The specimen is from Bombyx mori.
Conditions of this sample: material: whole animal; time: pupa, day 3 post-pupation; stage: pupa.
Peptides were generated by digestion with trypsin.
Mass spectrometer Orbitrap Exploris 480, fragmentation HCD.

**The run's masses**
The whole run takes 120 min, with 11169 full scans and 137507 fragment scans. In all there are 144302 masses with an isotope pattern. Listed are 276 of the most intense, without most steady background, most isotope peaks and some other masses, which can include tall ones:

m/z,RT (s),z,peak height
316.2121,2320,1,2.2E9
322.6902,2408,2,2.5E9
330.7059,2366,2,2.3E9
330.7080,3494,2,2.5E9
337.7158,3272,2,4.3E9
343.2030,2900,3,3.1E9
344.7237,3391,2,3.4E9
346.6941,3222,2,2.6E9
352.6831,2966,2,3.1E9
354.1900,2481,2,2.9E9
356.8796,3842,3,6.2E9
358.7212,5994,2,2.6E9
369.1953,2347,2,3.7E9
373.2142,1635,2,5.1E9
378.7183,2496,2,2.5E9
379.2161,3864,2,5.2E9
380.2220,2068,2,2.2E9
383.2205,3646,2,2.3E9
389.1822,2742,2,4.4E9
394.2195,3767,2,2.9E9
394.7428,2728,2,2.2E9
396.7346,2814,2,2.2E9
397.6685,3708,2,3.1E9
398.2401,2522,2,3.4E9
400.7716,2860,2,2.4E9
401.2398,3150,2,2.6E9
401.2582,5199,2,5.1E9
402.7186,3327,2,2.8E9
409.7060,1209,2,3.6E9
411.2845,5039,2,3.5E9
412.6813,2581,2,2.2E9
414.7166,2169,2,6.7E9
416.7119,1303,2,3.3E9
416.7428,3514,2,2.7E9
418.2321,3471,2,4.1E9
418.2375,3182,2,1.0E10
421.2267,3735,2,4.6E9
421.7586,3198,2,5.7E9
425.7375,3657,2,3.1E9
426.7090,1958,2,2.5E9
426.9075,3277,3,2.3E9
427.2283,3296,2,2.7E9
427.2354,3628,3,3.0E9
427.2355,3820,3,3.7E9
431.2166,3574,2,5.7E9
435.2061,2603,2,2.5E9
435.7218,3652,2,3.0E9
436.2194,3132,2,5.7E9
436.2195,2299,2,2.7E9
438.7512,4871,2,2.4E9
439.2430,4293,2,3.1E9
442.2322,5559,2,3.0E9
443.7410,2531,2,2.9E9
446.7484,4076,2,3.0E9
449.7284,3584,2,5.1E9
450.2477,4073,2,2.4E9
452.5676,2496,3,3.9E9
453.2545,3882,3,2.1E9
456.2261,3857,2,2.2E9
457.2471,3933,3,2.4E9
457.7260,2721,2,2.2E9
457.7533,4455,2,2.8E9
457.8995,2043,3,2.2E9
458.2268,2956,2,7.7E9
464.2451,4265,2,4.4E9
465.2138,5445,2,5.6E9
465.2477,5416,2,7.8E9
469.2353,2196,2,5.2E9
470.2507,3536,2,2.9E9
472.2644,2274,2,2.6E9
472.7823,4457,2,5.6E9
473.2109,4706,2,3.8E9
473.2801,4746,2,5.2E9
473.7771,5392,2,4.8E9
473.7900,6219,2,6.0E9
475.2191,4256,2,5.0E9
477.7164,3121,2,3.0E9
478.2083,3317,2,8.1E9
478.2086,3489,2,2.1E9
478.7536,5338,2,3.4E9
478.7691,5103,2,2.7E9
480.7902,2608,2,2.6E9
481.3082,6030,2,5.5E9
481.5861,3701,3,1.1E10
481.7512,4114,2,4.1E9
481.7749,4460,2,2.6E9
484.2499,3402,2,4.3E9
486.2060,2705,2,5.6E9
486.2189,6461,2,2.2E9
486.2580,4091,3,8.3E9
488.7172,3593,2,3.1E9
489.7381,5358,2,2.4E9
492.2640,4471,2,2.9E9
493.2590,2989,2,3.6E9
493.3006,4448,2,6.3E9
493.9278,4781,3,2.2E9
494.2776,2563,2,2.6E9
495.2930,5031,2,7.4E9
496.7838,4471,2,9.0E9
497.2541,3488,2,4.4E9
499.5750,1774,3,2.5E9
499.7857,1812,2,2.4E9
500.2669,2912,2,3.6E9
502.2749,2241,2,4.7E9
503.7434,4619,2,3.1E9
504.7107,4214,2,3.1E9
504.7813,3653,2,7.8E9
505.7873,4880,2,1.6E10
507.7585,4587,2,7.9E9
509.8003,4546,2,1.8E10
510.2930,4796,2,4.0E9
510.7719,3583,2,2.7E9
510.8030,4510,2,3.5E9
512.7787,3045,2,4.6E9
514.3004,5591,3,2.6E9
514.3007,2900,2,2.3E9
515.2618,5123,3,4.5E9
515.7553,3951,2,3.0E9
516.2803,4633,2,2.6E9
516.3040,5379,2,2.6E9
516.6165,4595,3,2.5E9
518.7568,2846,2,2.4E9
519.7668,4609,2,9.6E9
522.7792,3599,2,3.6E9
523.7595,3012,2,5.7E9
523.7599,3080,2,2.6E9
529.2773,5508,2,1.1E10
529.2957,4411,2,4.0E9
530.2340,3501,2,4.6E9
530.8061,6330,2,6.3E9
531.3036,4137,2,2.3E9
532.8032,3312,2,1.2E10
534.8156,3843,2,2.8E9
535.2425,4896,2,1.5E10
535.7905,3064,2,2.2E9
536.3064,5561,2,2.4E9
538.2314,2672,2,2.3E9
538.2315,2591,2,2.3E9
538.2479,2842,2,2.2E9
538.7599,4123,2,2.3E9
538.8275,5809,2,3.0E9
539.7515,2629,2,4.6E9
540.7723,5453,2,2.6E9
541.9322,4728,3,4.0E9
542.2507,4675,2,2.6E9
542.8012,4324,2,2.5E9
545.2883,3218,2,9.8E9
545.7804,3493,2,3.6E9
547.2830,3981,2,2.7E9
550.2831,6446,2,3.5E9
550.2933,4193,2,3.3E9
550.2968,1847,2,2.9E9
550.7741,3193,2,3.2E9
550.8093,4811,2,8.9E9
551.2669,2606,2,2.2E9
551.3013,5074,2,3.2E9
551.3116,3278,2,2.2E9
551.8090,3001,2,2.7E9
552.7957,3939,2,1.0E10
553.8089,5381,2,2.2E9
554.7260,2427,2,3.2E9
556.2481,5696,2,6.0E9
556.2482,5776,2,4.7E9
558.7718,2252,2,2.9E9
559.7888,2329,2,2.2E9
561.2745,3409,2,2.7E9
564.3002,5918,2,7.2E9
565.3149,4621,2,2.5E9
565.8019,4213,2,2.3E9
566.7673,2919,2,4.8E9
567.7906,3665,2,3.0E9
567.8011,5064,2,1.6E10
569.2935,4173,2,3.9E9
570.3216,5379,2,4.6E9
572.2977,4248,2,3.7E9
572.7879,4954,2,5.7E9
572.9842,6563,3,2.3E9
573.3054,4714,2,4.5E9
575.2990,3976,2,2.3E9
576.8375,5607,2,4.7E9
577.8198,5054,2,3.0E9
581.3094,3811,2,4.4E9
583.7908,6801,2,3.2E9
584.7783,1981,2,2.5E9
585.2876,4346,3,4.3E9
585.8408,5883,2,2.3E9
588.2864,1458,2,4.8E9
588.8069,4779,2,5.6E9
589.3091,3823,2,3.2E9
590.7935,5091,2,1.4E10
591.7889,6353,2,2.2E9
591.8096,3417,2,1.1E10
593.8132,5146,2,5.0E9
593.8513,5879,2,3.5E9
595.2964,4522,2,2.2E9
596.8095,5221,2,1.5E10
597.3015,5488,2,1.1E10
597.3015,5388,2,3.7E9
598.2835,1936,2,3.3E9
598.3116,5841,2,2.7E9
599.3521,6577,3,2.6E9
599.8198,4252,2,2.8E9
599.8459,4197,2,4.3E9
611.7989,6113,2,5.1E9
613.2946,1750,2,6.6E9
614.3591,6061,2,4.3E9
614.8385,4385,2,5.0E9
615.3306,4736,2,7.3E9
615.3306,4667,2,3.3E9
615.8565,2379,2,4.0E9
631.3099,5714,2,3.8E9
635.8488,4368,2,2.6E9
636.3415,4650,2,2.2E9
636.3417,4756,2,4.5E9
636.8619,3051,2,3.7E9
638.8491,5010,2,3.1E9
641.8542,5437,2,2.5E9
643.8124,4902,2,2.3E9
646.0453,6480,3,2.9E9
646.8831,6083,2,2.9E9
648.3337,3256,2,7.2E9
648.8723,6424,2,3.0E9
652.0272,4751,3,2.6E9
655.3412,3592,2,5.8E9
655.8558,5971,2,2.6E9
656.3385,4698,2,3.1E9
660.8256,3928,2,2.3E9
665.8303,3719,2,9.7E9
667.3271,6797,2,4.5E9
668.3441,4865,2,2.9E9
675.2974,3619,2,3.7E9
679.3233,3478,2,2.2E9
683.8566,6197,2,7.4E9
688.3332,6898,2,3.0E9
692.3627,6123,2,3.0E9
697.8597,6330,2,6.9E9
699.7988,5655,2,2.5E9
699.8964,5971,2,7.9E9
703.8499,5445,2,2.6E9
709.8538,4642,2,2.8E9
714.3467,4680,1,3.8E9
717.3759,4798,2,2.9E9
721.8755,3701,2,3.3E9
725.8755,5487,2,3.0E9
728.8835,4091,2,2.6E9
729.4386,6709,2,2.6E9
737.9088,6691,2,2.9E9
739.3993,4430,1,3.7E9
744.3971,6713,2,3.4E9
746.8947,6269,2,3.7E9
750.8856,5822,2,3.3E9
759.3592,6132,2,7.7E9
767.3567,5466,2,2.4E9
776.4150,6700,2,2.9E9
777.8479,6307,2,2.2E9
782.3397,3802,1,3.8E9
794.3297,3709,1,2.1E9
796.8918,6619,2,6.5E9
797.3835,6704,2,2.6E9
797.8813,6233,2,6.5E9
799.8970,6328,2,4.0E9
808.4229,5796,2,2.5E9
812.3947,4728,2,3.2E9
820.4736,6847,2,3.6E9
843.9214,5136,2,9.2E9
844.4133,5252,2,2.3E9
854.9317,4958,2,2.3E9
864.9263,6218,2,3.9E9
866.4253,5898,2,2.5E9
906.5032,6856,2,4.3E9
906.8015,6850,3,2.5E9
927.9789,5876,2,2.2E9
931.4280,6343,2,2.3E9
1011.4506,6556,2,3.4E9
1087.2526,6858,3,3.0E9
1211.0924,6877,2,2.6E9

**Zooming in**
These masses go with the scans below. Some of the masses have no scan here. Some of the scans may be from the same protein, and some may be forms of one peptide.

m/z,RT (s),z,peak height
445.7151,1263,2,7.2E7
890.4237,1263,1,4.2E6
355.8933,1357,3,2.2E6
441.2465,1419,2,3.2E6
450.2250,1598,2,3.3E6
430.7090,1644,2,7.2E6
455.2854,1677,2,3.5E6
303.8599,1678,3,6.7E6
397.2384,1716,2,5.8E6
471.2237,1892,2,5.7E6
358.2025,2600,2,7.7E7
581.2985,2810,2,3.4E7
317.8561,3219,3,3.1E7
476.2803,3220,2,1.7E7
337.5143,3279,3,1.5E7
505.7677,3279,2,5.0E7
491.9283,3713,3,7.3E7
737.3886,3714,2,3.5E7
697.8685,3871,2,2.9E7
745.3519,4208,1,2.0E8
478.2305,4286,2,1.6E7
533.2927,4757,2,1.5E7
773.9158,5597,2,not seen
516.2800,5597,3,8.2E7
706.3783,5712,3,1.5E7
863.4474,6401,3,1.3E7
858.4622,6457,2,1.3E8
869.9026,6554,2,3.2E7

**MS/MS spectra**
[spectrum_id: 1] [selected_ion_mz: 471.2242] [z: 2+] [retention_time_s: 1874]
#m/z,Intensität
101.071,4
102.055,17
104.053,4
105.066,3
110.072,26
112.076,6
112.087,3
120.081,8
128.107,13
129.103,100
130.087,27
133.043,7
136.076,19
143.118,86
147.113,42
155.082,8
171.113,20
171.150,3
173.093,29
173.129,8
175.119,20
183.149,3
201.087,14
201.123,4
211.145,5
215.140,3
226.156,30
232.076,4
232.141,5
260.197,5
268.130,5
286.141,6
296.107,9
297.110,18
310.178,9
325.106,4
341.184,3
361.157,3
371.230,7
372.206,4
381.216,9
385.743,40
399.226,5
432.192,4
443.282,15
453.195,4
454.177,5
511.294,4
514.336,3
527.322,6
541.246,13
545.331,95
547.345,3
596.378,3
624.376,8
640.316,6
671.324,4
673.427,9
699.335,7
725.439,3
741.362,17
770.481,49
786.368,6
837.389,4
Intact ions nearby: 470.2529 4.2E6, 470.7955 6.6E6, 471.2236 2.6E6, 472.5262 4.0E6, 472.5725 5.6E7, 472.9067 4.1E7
Sequence: AETVC[+57.0215]AYK (99%)
From: Microtubule-actin cross-linking factor 1 (A0A8R2M5C6)
Fragment assignments:
102.055: imm(E)
129.103: y1-H2O
130.087: y1-NH3
133.043: imm(C(cam))
136.076: imm(Y)
147.113: y1
173.093: a2
201.087: b2
310.178: y2
361.157: internal TVC[+57.0215]
381.216: y3
432.192: internal TVC[+57.0215]A
541.246: y4
640.316: y5
741.362: y6

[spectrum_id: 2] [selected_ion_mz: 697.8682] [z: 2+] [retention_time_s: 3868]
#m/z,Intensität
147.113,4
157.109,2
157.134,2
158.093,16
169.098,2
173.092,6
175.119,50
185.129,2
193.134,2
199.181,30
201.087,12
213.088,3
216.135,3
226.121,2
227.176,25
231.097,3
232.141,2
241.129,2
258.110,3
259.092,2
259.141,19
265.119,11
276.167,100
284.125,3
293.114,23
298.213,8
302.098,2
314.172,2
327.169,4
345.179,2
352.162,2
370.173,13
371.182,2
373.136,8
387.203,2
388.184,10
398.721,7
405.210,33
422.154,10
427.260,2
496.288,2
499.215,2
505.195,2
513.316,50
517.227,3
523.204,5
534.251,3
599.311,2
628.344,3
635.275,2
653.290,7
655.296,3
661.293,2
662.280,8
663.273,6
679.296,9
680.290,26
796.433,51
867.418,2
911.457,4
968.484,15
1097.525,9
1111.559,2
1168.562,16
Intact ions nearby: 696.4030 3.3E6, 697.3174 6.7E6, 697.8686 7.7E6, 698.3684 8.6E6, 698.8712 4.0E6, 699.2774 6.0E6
Sequence: LLAEGDPADPQLR (99%)
From: Microtubule-actin cross-linking factor 1 (A0A8R2M5C6)
Fragment assignments:
157.109: y1-H2O
157.134: internal LA-CO
158.093: y1-NH3
169.098: internal PA
173.092: internal AE-CO
175.119: y1
185.129: internal LA
199.181: a2
201.087: internal AE
213.088: internal DP
226.121: internal PQ
227.176: b2
258.110: internal AEG
284.125: internal DPA
298.213: b3
302.098: internal EGD
314.172: internal LAE
373.136: internal AEGD
398.721: y7 2+
427.260: b4
496.288: y4-NH3
513.316: y4
599.311: b6
628.344: y5
796.433: y7
911.457: y8
968.484: y9
1097.525: y10
1168.562: y11

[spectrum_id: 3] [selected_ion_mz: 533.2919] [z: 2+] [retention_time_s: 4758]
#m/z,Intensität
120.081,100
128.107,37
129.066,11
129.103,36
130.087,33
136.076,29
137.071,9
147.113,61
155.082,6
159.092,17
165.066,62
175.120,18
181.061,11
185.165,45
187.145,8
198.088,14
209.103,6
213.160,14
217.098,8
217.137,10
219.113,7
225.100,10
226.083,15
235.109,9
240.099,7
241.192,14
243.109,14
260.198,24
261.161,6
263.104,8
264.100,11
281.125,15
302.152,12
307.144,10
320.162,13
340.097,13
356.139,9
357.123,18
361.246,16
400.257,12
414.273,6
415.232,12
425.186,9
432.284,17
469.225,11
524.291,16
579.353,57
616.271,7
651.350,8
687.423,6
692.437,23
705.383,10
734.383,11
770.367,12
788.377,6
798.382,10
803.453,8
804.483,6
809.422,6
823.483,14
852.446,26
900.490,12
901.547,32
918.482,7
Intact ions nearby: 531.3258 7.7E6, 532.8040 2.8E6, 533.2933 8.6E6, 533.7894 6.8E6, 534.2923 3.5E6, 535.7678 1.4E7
Sequence: QNMIFATIK (99%)
From: Microtubule-actin cross-linking factor 1 (A0A8R2M5C6)
Fragment assignments:
120.081: imm(F)
129.103: y1-H2O
130.087: y1-NH3
147.113: y1
219.113: internal FA
225.100: b2-H2O
226.083: b2-NH3
243.109: b2
260.198: y2
261.161: internal IF
302.152: internal FAT-H2O
320.162: internal FAT
356.139: b3-H2O
357.123: b3-NH3
361.246: y3
414.273: y4-H2O
432.284: y4
469.225: b4-H2O
524.291: precursor-H2O 2+
579.353: y5
692.437: y6
788.377: b7-H2O
823.483: y7

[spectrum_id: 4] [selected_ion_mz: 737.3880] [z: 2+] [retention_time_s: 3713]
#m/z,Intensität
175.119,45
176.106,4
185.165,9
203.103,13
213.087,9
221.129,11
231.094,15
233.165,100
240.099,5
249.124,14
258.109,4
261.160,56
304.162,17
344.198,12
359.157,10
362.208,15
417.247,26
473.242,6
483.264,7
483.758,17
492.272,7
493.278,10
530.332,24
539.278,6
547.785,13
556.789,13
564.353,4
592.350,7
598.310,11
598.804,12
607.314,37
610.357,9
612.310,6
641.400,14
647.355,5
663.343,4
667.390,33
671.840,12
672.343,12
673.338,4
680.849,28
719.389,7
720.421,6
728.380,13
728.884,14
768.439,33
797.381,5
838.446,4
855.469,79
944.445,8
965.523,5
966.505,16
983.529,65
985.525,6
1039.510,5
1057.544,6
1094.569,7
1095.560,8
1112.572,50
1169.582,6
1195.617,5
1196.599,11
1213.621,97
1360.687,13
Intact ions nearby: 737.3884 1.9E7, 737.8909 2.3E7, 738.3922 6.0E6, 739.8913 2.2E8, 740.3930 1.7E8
Sequence: IFTEQSTHLLER (99%)
From: Microtubule-actin cross-linking factor 1 (A0A8R2M5C6)
Fragment assignments:
175.119: y1
221.129: internal FT-CO
233.165: a2
240.099: internal EQ-H2O
249.124: internal FT
258.109: internal EQ
261.160: b2
304.162: y2
344.198: b3-H2O
359.157: internal TEQ
362.208: b3
417.247: y3
473.242: b4-H2O
483.264: y8-H2O 2+
483.758: y8-NH3 2+
492.272: y8 2+
493.278: internal HLLE
530.332: y4
547.785: y9-H2O 2+
556.789: y9 2+
598.310: y10-H2O 2+
598.804: y10-NH3 2+
607.314: y10 2+
667.390: y5
671.840: y11-H2O 2+
672.343: y11-H2O 2+ iso1
680.849: y11 2+
728.380: precursor-H2O 2+
728.884: precursor-NH3 2+
768.439: y6
838.446: y7-NH3
855.469: y7
944.445: b8
965.523: y8-H2O
966.505: y8-NH3
983.529: y8
1094.569: y9-H2O
1112.572: y9
1195.617: y10-H2O
1196.599: y10-NH3
1213.621: y10
1360.687: y11

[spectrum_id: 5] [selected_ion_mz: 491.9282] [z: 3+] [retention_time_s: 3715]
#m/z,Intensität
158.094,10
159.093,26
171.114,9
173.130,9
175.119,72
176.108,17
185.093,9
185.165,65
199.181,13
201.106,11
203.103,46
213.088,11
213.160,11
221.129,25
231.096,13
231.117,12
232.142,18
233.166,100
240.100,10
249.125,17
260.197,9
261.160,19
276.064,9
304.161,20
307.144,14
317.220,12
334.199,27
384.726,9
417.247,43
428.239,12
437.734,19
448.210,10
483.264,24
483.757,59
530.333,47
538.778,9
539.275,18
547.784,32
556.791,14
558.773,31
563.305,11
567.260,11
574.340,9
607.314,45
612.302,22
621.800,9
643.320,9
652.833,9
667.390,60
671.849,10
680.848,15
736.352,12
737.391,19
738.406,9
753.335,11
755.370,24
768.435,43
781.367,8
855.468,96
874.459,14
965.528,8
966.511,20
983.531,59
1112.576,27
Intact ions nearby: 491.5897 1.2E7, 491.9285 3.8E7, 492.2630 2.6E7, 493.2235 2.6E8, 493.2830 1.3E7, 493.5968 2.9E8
Same neutral mass as scan 4, at another charge and at about the same time. Shared peaks include that scan's y5, y6, y7, y8, y9, y9 2+, y10 2+ and y11 2+.
Sequence: IFTEQSTHLLER (99%)
From: Microtubule-actin cross-linking factor 1 (A0A8R2M5C6)
Fragment assignments:
158.094: y1-NH3
175.119: y1
203.103: internal TE-CO
213.088: internal TE-H2O
221.129: internal FT-CO
231.096: internal TE
233.166: a2
249.125: internal FT
261.160: b2
304.161: y2
334.199: y5 2+
384.726: y6 2+
417.247: y3
428.239: y7 2+
483.264: y8-H2O 2+
483.757: y8-NH3 2+
530.333: y4
547.784: y9-H2O 2+
556.791: y9 2+
607.314: y10 2+
667.390: y5
671.849: y11-H2O 2+
680.848: y11 2+
737.391: precursor 2+
768.435: y6
855.468: y7
965.528: y8-H2O
966.511: y8-NH3
983.531: y8
1112.576: y9

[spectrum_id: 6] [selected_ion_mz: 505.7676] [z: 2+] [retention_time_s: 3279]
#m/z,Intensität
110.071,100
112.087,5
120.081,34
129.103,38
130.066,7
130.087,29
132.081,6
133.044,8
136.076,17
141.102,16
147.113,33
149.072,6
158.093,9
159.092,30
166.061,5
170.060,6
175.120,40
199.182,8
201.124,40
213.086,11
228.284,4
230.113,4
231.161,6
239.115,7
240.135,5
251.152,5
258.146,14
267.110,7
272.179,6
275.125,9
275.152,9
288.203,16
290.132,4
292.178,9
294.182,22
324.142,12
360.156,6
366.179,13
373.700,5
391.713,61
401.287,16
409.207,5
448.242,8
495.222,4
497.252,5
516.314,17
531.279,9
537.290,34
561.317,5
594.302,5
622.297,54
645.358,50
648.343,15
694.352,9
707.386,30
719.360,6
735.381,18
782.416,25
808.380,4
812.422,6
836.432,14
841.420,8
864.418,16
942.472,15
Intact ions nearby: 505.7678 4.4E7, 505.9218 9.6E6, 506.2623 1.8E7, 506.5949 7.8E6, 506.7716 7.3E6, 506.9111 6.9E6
Sequence: DIHEDLLR (95%)
From: Microtubule-actin cross-linking factor 1 (A0A8R2M5C6)
Fragment assignments:
110.071: imm(H)
112.087: imm(R-NH3)
158.093: y1-NH3
175.120: y1
201.124: a2
288.203: y2
366.179: b3
391.713: y6 2+
401.287: y3
495.222: b4
497.252: precursor-NH3 2+
516.314: y4
645.358: y5
782.416: y6

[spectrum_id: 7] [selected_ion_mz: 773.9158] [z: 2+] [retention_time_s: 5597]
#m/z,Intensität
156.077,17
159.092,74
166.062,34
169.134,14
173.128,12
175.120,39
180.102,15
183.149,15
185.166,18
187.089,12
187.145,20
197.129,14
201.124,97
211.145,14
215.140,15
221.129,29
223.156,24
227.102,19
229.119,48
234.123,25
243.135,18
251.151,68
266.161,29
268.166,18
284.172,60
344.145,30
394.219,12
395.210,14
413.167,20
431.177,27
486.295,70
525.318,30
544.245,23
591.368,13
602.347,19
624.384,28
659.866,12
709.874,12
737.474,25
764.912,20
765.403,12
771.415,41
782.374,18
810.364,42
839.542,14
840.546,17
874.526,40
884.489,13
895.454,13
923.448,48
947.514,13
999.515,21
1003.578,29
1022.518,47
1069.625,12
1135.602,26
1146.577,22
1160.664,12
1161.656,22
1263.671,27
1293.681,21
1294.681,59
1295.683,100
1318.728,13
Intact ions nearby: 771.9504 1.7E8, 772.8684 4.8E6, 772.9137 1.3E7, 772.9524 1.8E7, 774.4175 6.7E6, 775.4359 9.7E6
Sequence: DLDSLEHLVLQHK (99%)
From: Microtubule-actin cross-linking factor 1 (A0A8R2M5C6)
Fragment assignments:
201.124: a2
215.140: internal LE-CO
223.156: internal HL-CO
229.119: b2
243.135: internal LE
251.151: internal HL
266.161: y2-H2O
284.172: y2
344.145: b3
394.219: y3-H2O
395.210: y3-NH3
413.167: b4-H2O
431.177: b4
525.318: y4
602.347: y10 2+
624.384: y5
659.866: y11 2+
737.474: y6
764.912: precursor-H2O 2+
765.403: precursor-NH3 2+
782.374: a7
810.364: b7
874.526: y7
895.454: a8
923.448: b8
1003.578: y8
1022.518: b9
1135.602: b10
1263.671: b11
1318.728: y11

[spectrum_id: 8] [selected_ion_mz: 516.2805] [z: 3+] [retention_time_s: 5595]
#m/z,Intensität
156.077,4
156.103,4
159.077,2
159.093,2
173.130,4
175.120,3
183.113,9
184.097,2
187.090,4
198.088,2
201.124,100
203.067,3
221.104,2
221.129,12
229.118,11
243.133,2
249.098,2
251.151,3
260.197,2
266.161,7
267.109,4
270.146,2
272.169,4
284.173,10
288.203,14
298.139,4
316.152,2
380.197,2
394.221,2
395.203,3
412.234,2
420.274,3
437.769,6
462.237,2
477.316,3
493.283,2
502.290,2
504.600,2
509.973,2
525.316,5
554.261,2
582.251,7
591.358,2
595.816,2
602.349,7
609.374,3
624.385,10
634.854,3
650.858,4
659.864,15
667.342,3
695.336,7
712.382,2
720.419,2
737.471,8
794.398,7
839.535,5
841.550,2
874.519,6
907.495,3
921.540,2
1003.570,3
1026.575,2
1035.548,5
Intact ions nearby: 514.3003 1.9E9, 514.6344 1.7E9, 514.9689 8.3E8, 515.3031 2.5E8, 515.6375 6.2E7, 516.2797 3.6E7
The same neutral mass as scan 7, in a different charge state and at about the same time. Recurring here: that scan's b2, y2, y4, y5, y6, y8, y10 2+ and y11 2+.
Sequence: DLDSLEHLVLQHK (99%)
From: Microtubule-actin cross-linking factor 1 (A0A8R2M5C6)
Fragment assignments:
201.124: a2
203.067: internal DS
229.118: b2
243.133: internal LE
249.098: internal EH-H2O
251.151: internal HL
266.161: y2-H2O
267.109: internal EH
284.173: y2
316.152: a3
380.197: internal LEH
394.221: y3-H2O
395.203: y3-NH3
412.234: y3
437.769: y7 2+
493.283: y8-H2O 2+
502.290: y8 2+
525.316: y4
602.349: y10 2+
624.385: y5
650.858: y11-H2O 2+
659.864: y11 2+
737.471: y6
1003.570: y8

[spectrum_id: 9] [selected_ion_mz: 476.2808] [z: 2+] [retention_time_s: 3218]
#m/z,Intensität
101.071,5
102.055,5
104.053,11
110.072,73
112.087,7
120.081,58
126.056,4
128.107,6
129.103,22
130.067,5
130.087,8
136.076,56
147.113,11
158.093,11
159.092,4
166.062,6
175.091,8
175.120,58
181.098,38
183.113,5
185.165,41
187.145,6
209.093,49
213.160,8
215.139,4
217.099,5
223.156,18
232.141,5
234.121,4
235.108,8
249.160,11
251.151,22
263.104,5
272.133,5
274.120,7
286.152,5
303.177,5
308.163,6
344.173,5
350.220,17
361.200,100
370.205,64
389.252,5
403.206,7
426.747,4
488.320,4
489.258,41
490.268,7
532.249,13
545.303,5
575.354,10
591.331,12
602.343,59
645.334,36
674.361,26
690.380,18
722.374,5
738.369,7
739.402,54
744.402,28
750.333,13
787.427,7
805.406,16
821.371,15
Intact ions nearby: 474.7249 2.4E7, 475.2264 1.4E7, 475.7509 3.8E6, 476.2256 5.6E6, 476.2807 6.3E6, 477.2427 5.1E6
Sequence: VIHLWQR (99%)
From: Microtubule-actin cross-linking factor 1 (A0A8R2M5C6)
Fragment assignments:
101.071: imm(Q)
110.072: imm(H)
112.087: imm(R-NH3)
158.093: y1-NH3
159.092: imm(W)
175.120: y1
185.165: a2
213.160: b2
286.152: y2-NH3
303.177: y2
350.220: b3
370.205: y5 2+
426.747: y6 2+
489.258: y3
602.343: y4
722.374: y5-NH3
739.402: y5
Apparently also in the isolation window: FDDSVITR, charge 2, m/z 476.74; its peaks: b2 263.104, y3 389.252, y4 488.320, y5 575.354, y6 690.380, y7 805.406

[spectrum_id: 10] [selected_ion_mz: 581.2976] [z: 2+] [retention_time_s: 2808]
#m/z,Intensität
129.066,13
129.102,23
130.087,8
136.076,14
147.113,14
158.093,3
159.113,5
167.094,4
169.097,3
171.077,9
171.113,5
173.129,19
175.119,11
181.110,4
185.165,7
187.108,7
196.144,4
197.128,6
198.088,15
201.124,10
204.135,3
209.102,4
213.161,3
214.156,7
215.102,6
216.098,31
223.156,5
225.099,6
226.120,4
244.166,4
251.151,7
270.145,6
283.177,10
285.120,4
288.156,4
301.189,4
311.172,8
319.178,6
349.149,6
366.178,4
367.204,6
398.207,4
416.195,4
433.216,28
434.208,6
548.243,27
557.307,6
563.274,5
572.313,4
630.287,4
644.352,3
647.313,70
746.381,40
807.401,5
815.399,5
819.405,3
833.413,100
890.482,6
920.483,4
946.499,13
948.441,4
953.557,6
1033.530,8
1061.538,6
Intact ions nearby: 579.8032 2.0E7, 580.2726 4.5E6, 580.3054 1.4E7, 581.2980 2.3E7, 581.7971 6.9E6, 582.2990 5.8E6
Sequence: GASLSVVDNSGR (99%)
From: Microtubule-actin cross-linking factor 1 (A0A8R2M5C6)
Fragment assignments:
129.066: b2
158.093: y1-NH3
159.113: internal SV-CO
169.097: internal SV-H2O
173.129: internal SL-CO
175.119: y1
187.108: internal SV
198.088: b3-H2O
201.124: internal SL
215.102: internal VD
216.098: b3
270.145: internal SLS-H2O
288.156: internal SLS
311.172: b4-H2O
398.207: b5-H2O
433.216: y4
548.243: y5
630.287: y6-NH3
647.313: y6
746.381: y7
815.399: y8-H2O
833.413: y8
946.499: y9
1033.530: y10

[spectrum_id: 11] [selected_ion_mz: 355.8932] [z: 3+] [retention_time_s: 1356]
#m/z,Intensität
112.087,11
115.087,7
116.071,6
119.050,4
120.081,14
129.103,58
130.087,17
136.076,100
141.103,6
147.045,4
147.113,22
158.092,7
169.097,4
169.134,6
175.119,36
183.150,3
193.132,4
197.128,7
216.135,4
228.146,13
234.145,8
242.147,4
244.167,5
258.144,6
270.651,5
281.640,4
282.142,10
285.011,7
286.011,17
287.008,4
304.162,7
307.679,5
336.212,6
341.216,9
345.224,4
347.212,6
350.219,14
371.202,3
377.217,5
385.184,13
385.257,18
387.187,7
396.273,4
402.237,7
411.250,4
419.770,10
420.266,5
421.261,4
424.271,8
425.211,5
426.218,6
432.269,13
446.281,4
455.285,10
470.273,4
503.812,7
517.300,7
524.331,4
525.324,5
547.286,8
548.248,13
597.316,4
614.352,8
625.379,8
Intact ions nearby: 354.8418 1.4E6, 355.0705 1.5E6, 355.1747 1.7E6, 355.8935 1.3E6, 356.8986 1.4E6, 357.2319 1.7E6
Sequence: RAPVTRPIR (99%)
From: Microtubule-actin cross-linking factor 1 (A0A8R2M5C6)
Fragment assignments:
112.087: imm(R-NH3)
158.092: y1-NH3
175.119: y1
193.132: y3 2+
228.146: b2
341.216: b6 2+
350.219: precursor-NH3 3+
385.257: y3
396.273: a4
411.250: y7-NH3 2+
419.770: y7 2+
424.271: b4
446.281: b8 2+
455.285: y8 2+
524.331: y4-NH3
525.324: b5
625.379: y5-NH3

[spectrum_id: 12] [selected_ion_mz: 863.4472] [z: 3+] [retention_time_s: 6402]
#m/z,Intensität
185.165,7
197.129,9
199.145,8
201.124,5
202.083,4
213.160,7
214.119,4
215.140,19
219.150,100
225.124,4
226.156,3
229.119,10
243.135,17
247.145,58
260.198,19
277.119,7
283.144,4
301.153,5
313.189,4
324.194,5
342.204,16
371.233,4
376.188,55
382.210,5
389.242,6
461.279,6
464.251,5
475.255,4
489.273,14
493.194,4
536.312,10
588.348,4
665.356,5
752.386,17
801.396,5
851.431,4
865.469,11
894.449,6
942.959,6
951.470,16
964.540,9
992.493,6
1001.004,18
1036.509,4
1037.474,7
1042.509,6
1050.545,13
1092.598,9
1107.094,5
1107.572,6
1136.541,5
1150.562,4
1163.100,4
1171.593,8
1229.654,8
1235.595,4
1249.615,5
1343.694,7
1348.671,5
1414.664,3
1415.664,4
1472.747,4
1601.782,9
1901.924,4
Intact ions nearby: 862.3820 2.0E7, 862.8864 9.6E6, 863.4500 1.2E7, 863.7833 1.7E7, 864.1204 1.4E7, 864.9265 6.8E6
Sequence: FVEIVVNSVEENHQVISEFEIK (99%)
From: Microtubule-actin cross-linking factor 1 (A0A8R2M5C6)
Fragment assignments:
185.165: internal IV-CO
199.145: internal VV
201.124: internal IS
202.083: internal NS
213.160: internal IV
214.119: internal VN
215.140: internal EI-CO
219.150: a2
225.124: internal EI-H2O
229.119: internal VE
243.135: internal EI
247.145: b2
260.198: y2
277.119: internal EF
301.153: internal VNS
313.189: internal VVN
324.194: internal VEI-H2O
342.204: internal VEI
371.233: y3-H2O
376.188: b3
389.242: y3
461.279: a4
489.273: b4
493.194: internal SEFE
536.312: y4
588.348: b5
665.356: y5
752.386: y6
801.396: y13 2+
865.469: y7
894.449: y15 2+
942.959: y16-NH3 2+
951.470: y16 2+
964.540: y8
992.493: y17-NH3 2+
1001.004: y17 2+
1050.545: y18 2+
1092.598: y9
1107.094: y19 2+
1163.100: y20-NH3 2+
1171.593: y20 2+
1229.654: y10
1343.694: y11
1472.747: y12
1601.782: y13
1901.924: y16

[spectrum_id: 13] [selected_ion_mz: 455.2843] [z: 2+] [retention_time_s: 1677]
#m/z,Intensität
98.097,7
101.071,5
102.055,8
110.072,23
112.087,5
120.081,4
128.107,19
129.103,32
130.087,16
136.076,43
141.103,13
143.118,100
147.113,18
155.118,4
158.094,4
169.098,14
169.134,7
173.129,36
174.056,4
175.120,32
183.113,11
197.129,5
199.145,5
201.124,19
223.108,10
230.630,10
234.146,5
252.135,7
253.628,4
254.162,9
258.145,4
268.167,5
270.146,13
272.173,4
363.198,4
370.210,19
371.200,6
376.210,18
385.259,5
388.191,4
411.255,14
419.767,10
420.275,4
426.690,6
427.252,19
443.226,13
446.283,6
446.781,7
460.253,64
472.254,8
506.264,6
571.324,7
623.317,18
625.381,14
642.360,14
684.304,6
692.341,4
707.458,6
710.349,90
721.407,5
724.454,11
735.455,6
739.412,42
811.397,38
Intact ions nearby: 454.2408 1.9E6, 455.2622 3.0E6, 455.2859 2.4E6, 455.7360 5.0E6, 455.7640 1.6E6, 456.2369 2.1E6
Compared with scan 11, this peptide measures about 156.10 Da lighter. The peaks in common include that scan's y1, y3 and y7 2+. Shifted by that mass: scan 11's b4 to 268.167 (b3 here).
Sequence: APVTRPIR (90%)
From: Microtubule-actin cross-linking factor 1 (A0A8R2M5C6)
Fragment assignments:
112.087: imm(R-NH3)
141.103: a2
158.094: y1-NH3
169.098: b2
175.120: y1
268.167: b3
385.259: y3
411.255: y7-NH3 2+
419.767: y7 2+
446.283: precursor-H2O 2+
625.381: y5-NH3
707.458: a7
724.454: y6-NH3
735.455: b7
Apparently also in the isolation window: VTSYPSTR, charge 2, m/z 455.74; its peaks: b2 201.124, y3 363.198, y4 460.253, y5 623.317, y6 710.349, y7 811.397

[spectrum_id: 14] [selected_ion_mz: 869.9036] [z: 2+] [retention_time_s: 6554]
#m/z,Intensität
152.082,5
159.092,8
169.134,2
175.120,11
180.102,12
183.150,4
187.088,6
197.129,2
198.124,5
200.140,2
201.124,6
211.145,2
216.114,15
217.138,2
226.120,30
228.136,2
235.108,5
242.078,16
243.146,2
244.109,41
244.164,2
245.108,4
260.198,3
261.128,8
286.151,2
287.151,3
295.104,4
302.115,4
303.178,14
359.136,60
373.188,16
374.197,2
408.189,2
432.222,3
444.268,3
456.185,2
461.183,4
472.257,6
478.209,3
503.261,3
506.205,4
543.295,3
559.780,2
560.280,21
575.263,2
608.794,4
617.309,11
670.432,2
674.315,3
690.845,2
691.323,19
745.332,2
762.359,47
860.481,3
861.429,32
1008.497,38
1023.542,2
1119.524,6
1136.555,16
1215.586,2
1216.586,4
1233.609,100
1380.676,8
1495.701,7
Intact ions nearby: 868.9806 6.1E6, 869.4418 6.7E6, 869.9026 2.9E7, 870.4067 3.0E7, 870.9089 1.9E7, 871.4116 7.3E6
Sequence: GWDFPQFVAMGAEQR (99%)
From: Microtubule-actin cross-linking factor 1 (A0A8R2M5C6)
Fragment assignments:
159.092: imm(W)
175.120: y1
198.124: internal PQ-CO
216.114: a2
226.120: internal PQ
244.109: b2
286.151: y2-NH3
302.115: internal WD
303.178: y2
359.136: b3
373.188: internal FPQ
432.222: y3
472.257: internal PQFV
478.209: a4
503.261: y4
506.205: b4
543.295: internal PQFVA
559.780: y10-H2O 2+
560.280: y5
608.794: y11-NH3 2+
617.309: y11 2+
690.845: y12 2+
691.323: y6
745.332: y7-NH3
762.359: y7
861.429: y8
1008.497: y9
1119.524: y10-NH3
1136.555: y10
1216.586: y11-NH3
1233.609: y11
1380.676: y12
1495.701: y13

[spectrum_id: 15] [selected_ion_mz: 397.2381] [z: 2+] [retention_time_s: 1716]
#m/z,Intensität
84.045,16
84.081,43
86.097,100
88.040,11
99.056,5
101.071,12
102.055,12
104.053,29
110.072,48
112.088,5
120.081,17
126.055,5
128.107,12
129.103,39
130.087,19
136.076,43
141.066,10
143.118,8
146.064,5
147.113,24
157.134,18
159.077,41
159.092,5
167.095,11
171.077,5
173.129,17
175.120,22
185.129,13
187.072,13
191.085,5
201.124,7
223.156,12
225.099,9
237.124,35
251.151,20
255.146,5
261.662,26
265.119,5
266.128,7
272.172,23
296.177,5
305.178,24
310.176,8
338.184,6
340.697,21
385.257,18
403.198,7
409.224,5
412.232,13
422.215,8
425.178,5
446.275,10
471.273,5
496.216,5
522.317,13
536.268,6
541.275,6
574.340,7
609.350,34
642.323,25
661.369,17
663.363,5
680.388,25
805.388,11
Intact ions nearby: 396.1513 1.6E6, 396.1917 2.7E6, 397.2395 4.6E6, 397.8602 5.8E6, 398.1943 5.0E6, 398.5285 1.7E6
Sequence: IASHIPR (99%)
From: Microtubule-actin cross-linking factor 1 (A0A8R2M5C6)
Fragment assignments:
86.097: imm(L/I)
110.072: imm(H)
112.088: imm(R-NH3)
157.134: a2
175.120: y1
185.129: b2
255.146: y2-NH3
261.662: y4 2+
272.172: y2
305.178: y5 2+
338.184: internal SHI
340.697: y6 2+
385.257: y3
409.224: b4
522.317: y4
609.350: y5
663.363: y6-NH3
680.388: y6

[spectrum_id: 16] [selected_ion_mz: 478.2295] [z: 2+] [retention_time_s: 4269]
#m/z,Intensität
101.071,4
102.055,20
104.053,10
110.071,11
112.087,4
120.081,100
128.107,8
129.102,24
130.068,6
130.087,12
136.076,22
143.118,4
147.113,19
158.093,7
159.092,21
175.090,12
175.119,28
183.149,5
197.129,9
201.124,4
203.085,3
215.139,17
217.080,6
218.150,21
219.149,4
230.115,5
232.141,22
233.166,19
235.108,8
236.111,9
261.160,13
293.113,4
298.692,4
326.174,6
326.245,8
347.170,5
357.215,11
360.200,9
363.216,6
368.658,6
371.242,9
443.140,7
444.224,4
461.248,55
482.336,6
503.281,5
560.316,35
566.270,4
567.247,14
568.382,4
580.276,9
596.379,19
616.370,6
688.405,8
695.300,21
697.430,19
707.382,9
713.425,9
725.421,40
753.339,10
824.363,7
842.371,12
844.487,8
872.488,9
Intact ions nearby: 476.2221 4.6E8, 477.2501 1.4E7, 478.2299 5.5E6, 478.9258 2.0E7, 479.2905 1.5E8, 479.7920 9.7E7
Sequence: LFDEFER (95%)
From: Microtubule-actin cross-linking factor 1 (A0A8R2M5C6)
Fragment assignments:
102.055: imm(E)
112.087: imm(R-NH3)
120.081: imm(F)
158.093: y1-NH3
175.119: y1
233.166: a2
261.160: b2
580.276: y4
695.300: y5
824.363: y6-H2O
842.371: y6

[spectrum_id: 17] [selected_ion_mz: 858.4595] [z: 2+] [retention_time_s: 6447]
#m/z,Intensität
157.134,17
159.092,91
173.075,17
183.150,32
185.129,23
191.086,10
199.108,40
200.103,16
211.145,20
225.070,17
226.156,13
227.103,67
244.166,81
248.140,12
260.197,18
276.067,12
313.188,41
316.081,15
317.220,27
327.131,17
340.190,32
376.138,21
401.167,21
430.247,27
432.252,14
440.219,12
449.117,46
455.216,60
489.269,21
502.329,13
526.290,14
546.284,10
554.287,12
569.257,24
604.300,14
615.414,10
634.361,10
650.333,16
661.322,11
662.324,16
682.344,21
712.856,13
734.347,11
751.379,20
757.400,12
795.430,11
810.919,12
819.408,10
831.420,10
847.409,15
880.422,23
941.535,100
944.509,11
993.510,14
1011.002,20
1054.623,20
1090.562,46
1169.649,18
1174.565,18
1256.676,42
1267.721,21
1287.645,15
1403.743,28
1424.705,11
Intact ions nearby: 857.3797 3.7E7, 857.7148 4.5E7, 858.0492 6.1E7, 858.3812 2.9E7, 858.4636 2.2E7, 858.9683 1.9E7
Sequence: LAQFSDLPNDIEILK (90%)
From: Microtubule-actin cross-linking factor 1 (A0A8R2M5C6)
Fragment assignments:
157.134: a2
185.129: b2
260.197: y2
313.188: b3
327.131: internal PND
440.219: internal DLPN
502.329: y4
569.257: internal PNDIE
615.414: y5
662.324: b6
682.344: internal PNDIEI
757.400: b7-H2O
941.535: y8
1054.623: y9
1169.649: y10
1256.676: y11
1403.743: y12

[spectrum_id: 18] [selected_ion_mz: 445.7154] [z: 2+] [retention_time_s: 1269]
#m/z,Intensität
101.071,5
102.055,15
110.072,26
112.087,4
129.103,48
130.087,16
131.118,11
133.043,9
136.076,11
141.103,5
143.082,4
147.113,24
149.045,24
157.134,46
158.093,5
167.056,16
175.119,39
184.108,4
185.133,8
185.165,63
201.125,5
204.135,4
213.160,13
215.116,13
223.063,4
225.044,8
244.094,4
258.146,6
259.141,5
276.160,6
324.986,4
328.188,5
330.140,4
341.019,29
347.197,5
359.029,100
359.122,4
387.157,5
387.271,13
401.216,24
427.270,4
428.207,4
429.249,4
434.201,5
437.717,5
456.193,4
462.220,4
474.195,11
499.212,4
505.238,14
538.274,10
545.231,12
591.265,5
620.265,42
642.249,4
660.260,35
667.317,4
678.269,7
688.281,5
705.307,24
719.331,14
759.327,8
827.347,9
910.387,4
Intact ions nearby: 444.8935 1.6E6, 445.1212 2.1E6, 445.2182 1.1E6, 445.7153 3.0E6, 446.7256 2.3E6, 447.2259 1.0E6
Sequence: ALNEDAEK via the M+1 peak (90%)
From: Microtubule-actin cross-linking factor 1 (A0A8R2M5C6)
Fragment assignments:
102.055: imm(E)
129.103: y1-H2O
130.087: y1-NH3
147.113: y1
157.134: a2
258.146: y2-H2O
276.160: y2
347.197: y3
462.220: y4
591.265: y5
688.281: y6-NH3
705.307: y6

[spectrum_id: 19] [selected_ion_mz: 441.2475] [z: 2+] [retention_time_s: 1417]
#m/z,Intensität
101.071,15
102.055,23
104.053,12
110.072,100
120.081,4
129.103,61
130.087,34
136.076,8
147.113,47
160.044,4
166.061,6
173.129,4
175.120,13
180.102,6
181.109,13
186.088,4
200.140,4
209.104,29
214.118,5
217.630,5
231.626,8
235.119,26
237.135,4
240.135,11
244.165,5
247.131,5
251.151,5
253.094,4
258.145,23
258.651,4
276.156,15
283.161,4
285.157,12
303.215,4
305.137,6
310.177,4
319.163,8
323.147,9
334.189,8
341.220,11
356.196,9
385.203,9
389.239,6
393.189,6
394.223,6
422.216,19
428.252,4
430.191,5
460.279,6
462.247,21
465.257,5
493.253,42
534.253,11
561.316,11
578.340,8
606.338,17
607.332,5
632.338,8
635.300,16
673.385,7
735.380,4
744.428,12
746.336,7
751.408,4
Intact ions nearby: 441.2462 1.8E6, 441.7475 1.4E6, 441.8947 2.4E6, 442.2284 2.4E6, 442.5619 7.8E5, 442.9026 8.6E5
Sequence: HANVAIEK (99%)
From: Microtubule-actin cross-linking factor 1 (A0A8R2M5C6)
Fragment assignments:
102.055: imm(E)
110.072: imm(H)
129.103: y1-H2O
130.087: y1-NH3
147.113: y1
181.109: a2
186.088: internal AN
209.104: b2
214.118: internal NV
247.131: b5 2+
258.145: y2-H2O
276.156: y2
285.157: internal ANV
305.137: b3-H2O
323.147: b3
356.196: internal ANVA
389.239: y3
394.223: a4
422.216: b4
460.279: y4
465.257: a5
493.253: b5
578.340: a6
606.338: b6
673.385: y6
735.380: b7
744.428: y7

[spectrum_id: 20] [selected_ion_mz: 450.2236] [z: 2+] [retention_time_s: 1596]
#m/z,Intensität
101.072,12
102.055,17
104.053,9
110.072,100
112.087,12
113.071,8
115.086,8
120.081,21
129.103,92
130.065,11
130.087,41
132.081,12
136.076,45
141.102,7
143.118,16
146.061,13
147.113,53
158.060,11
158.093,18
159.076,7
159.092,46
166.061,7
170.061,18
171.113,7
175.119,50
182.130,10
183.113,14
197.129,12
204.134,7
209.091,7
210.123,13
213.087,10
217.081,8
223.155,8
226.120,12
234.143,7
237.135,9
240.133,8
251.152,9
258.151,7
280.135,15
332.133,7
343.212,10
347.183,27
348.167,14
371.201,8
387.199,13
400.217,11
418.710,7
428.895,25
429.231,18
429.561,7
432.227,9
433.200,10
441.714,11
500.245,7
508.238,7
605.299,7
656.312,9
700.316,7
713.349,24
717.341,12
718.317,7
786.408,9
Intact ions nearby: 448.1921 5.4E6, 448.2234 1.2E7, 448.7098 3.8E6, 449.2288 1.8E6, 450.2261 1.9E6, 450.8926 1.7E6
Sequence: WNDLHSK (60%)
From: Microtubule-actin cross-linking factor 1 (A0A8R2M5C6), if the peptide is right
Fragment assignments:
110.072: imm(H)
129.103: y1-H2O
130.087: y1-NH3
147.113: y1
159.092: imm(W)
234.143: y2
371.201: y3
441.714: precursor-NH3 2+
713.349: y6

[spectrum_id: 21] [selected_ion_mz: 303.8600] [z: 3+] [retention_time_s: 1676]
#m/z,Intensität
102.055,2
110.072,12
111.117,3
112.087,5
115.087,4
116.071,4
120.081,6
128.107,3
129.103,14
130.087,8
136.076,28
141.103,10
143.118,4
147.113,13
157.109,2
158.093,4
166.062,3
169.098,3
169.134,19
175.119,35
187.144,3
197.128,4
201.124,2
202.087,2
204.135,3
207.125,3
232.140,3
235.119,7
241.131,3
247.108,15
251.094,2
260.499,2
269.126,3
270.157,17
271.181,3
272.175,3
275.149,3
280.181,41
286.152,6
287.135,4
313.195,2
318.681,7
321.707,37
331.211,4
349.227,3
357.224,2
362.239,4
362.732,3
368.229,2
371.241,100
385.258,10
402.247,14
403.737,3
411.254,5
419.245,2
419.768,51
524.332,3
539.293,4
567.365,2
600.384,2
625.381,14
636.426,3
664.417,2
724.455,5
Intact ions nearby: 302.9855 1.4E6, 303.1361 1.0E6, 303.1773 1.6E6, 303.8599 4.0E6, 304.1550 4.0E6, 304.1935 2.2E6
The same neutral mass as scan 13, in a different charge state and at about the same time. Shared peaks include scan 13's b2, y1, y3 and y7 2+.
Sequence: APVTRPIR (99%)
From: Microtubule-actin cross-linking factor 1 (A0A8R2M5C6)
Fragment assignments:
112.087: imm(R-NH3)
141.103: a2
157.109: y1-H2O
158.093: y1-NH3
169.098: b2
169.134: internal PV-CO
175.119: y1
197.128: internal PV
201.124: internal VT
271.181: y4 2+
280.181: y7 3+
313.195: y5-NH3 2+
321.707: y5 2+
357.224: internal VTR
362.239: y6-H2O 2+
362.732: y6-NH3 2+
368.229: b7 2+
371.241: y6 2+
385.258: y3
411.254: y7-NH3 2+
419.768: y7 2+
524.332: y4-NH3
625.381: y5-NH3
664.417: internal PVTRPI
724.455: y6-NH3

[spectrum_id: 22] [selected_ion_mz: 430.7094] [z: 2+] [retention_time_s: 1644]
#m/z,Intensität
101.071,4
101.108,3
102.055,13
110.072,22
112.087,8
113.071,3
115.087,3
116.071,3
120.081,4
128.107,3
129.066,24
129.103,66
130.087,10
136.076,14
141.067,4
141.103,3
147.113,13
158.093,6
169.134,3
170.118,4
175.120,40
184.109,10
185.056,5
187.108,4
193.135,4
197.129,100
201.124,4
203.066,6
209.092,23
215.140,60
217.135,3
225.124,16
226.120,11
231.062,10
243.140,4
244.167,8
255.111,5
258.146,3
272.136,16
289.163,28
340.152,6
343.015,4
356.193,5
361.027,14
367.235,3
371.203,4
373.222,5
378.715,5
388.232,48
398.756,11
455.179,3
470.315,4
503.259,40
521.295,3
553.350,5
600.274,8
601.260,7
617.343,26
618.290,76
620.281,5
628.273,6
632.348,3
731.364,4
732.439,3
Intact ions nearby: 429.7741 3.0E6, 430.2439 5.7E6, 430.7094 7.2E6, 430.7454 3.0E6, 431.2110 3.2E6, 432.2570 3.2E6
Sequence: EIDDVNR (98%)
From: Microtubule-actin cross-linking factor 1 (A0A8R2M5C6)
Fragment assignments:
102.055: a1
112.087: imm(R-NH3)
158.093: y1-NH3
175.120: y1
203.066: internal DD-CO
215.140: a2
225.124: b2-H2O
231.062: internal DD
272.136: y2-NH3
289.163: y2
340.152: b3-H2O
371.203: y3-NH3
388.232: y3
455.179: b4-H2O
503.259: y4
600.274: y5-H2O
601.260: y5-NH3
618.290: y5
731.364: y6

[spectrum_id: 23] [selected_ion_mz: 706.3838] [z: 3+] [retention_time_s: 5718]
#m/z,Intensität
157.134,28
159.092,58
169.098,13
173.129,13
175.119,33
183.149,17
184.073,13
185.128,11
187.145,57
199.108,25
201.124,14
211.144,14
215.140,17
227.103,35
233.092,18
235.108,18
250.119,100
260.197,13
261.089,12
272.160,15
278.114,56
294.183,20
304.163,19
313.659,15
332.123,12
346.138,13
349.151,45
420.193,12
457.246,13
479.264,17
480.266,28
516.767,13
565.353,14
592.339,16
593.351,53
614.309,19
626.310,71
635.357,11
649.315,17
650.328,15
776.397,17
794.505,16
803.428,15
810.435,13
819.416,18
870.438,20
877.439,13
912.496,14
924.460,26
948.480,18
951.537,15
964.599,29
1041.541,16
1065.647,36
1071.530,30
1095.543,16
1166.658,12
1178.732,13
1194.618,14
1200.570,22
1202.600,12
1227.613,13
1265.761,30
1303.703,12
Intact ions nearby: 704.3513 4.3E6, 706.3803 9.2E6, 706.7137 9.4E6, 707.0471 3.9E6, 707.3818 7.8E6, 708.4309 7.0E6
Sequence: NYAAVNSMSLTGINAHVLLK via the M+1 peak (90%)
Fragment assignments:
187.145: y3 2+
250.119: a2
260.197: y2
261.089: b2-NH3
272.160: internal LTG
278.114: b2
332.123: b3-NH3
349.151: b3
420.193: b4
964.599: y9
1065.647: y10
1178.732: y11
1265.761: y12

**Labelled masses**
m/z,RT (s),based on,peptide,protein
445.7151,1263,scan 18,ALNEDAEK via the M+1 peak,Microtubule-actin cross-linking factor 1 (A0A8R2M5C6)
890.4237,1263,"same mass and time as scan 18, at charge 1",ALNEDAEK via the M+1 peak,Microtubule-actin cross-linking factor 1 (A0A8R2M5C6)
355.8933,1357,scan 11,RAPVTRPIR,Microtubule-actin cross-linking factor 1 (A0A8R2M5C6)
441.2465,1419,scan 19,HANVAIEK,Microtubule-actin cross-linking factor 1 (A0A8R2M5C6)
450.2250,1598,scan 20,WNDLHSK (uncertain),"Microtubule-actin cross-linking factor 1 (A0A8R2M5C6), if the peptide is right"
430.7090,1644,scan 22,EIDDVNR,Microtubule-actin cross-linking factor 1 (A0A8R2M5C6)
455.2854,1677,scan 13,APVTRPIR,Microtubule-actin cross-linking factor 1 (A0A8R2M5C6)
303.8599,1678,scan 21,APVTRPIR,Microtubule-actin cross-linking factor 1 (A0A8R2M5C6)
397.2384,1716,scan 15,IASHIPR,Microtubule-actin cross-linking factor 1 (A0A8R2M5C6)
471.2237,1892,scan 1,AETVC[+57.0215]AYK,Microtubule-actin cross-linking factor 1 (A0A8R2M5C6)
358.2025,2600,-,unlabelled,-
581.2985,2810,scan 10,GASLSVVDNSGR,Microtubule-actin cross-linking factor 1 (A0A8R2M5C6)
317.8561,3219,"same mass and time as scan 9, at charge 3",VIHLWQR,Microtubule-actin cross-linking factor 1 (A0A8R2M5C6)
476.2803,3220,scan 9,VIHLWQR,Microtubule-actin cross-linking factor 1 (A0A8R2M5C6)
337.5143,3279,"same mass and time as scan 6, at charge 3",DIHEDLLR,Microtubule-actin cross-linking factor 1 (A0A8R2M5C6)
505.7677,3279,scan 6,DIHEDLLR,Microtubule-actin cross-linking factor 1 (A0A8R2M5C6)
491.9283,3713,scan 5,IFTEQSTHLLER,Microtubule-actin cross-linking factor 1 (A0A8R2M5C6)
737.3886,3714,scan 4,IFTEQSTHLLER,Microtubule-actin cross-linking factor 1 (A0A8R2M5C6)
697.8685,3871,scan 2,LLAEGDPADPQLR,Microtubule-actin cross-linking factor 1 (A0A8R2M5C6)
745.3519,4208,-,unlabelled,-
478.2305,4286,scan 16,LFDEFER,Microtubule-actin cross-linking factor 1 (A0A8R2M5C6)
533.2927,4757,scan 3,QNMIFATIK,Microtubule-actin cross-linking factor 1 (A0A8R2M5C6)
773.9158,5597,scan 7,DLDSLEHLVLQHK,Microtubule-actin cross-linking factor 1 (A0A8R2M5C6)
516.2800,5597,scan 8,DLDSLEHLVLQHK,Microtubule-actin cross-linking factor 1 (A0A8R2M5C6)
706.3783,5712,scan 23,NYAAVNSMSLTGINAHVLLK via the M+1 peak,-
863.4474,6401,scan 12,FVEIVVNSVEENHQVISEFEIK,Microtubule-actin cross-linking factor 1 (A0A8R2M5C6)
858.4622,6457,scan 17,LAQFSDLPNDIEILK,Microtubule-actin cross-linking factor 1 (A0A8R2M5C6)
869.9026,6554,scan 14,GWDFPQFVAMGAEQR,Microtubule-actin cross-linking factor 1 (A0A8R2M5C6)

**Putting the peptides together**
- Scans 1, 2, 3, 4, 5, 6, 7, 8, 9, 10, 11, 12, 13, 14, 15, 16, 17, 18, 19, 21 and 22: 18 peptides of Microtubule-actin cross-linking factor 1 (A0A8R2M5C6). These scans cover residues 877-913, 957-963, 970-978, 982-996, 1002-1022, 1027-1040, 1054-1065, 1077-1096 and 1153-1197 of its 9504 residues. Scan 20 may belong here too.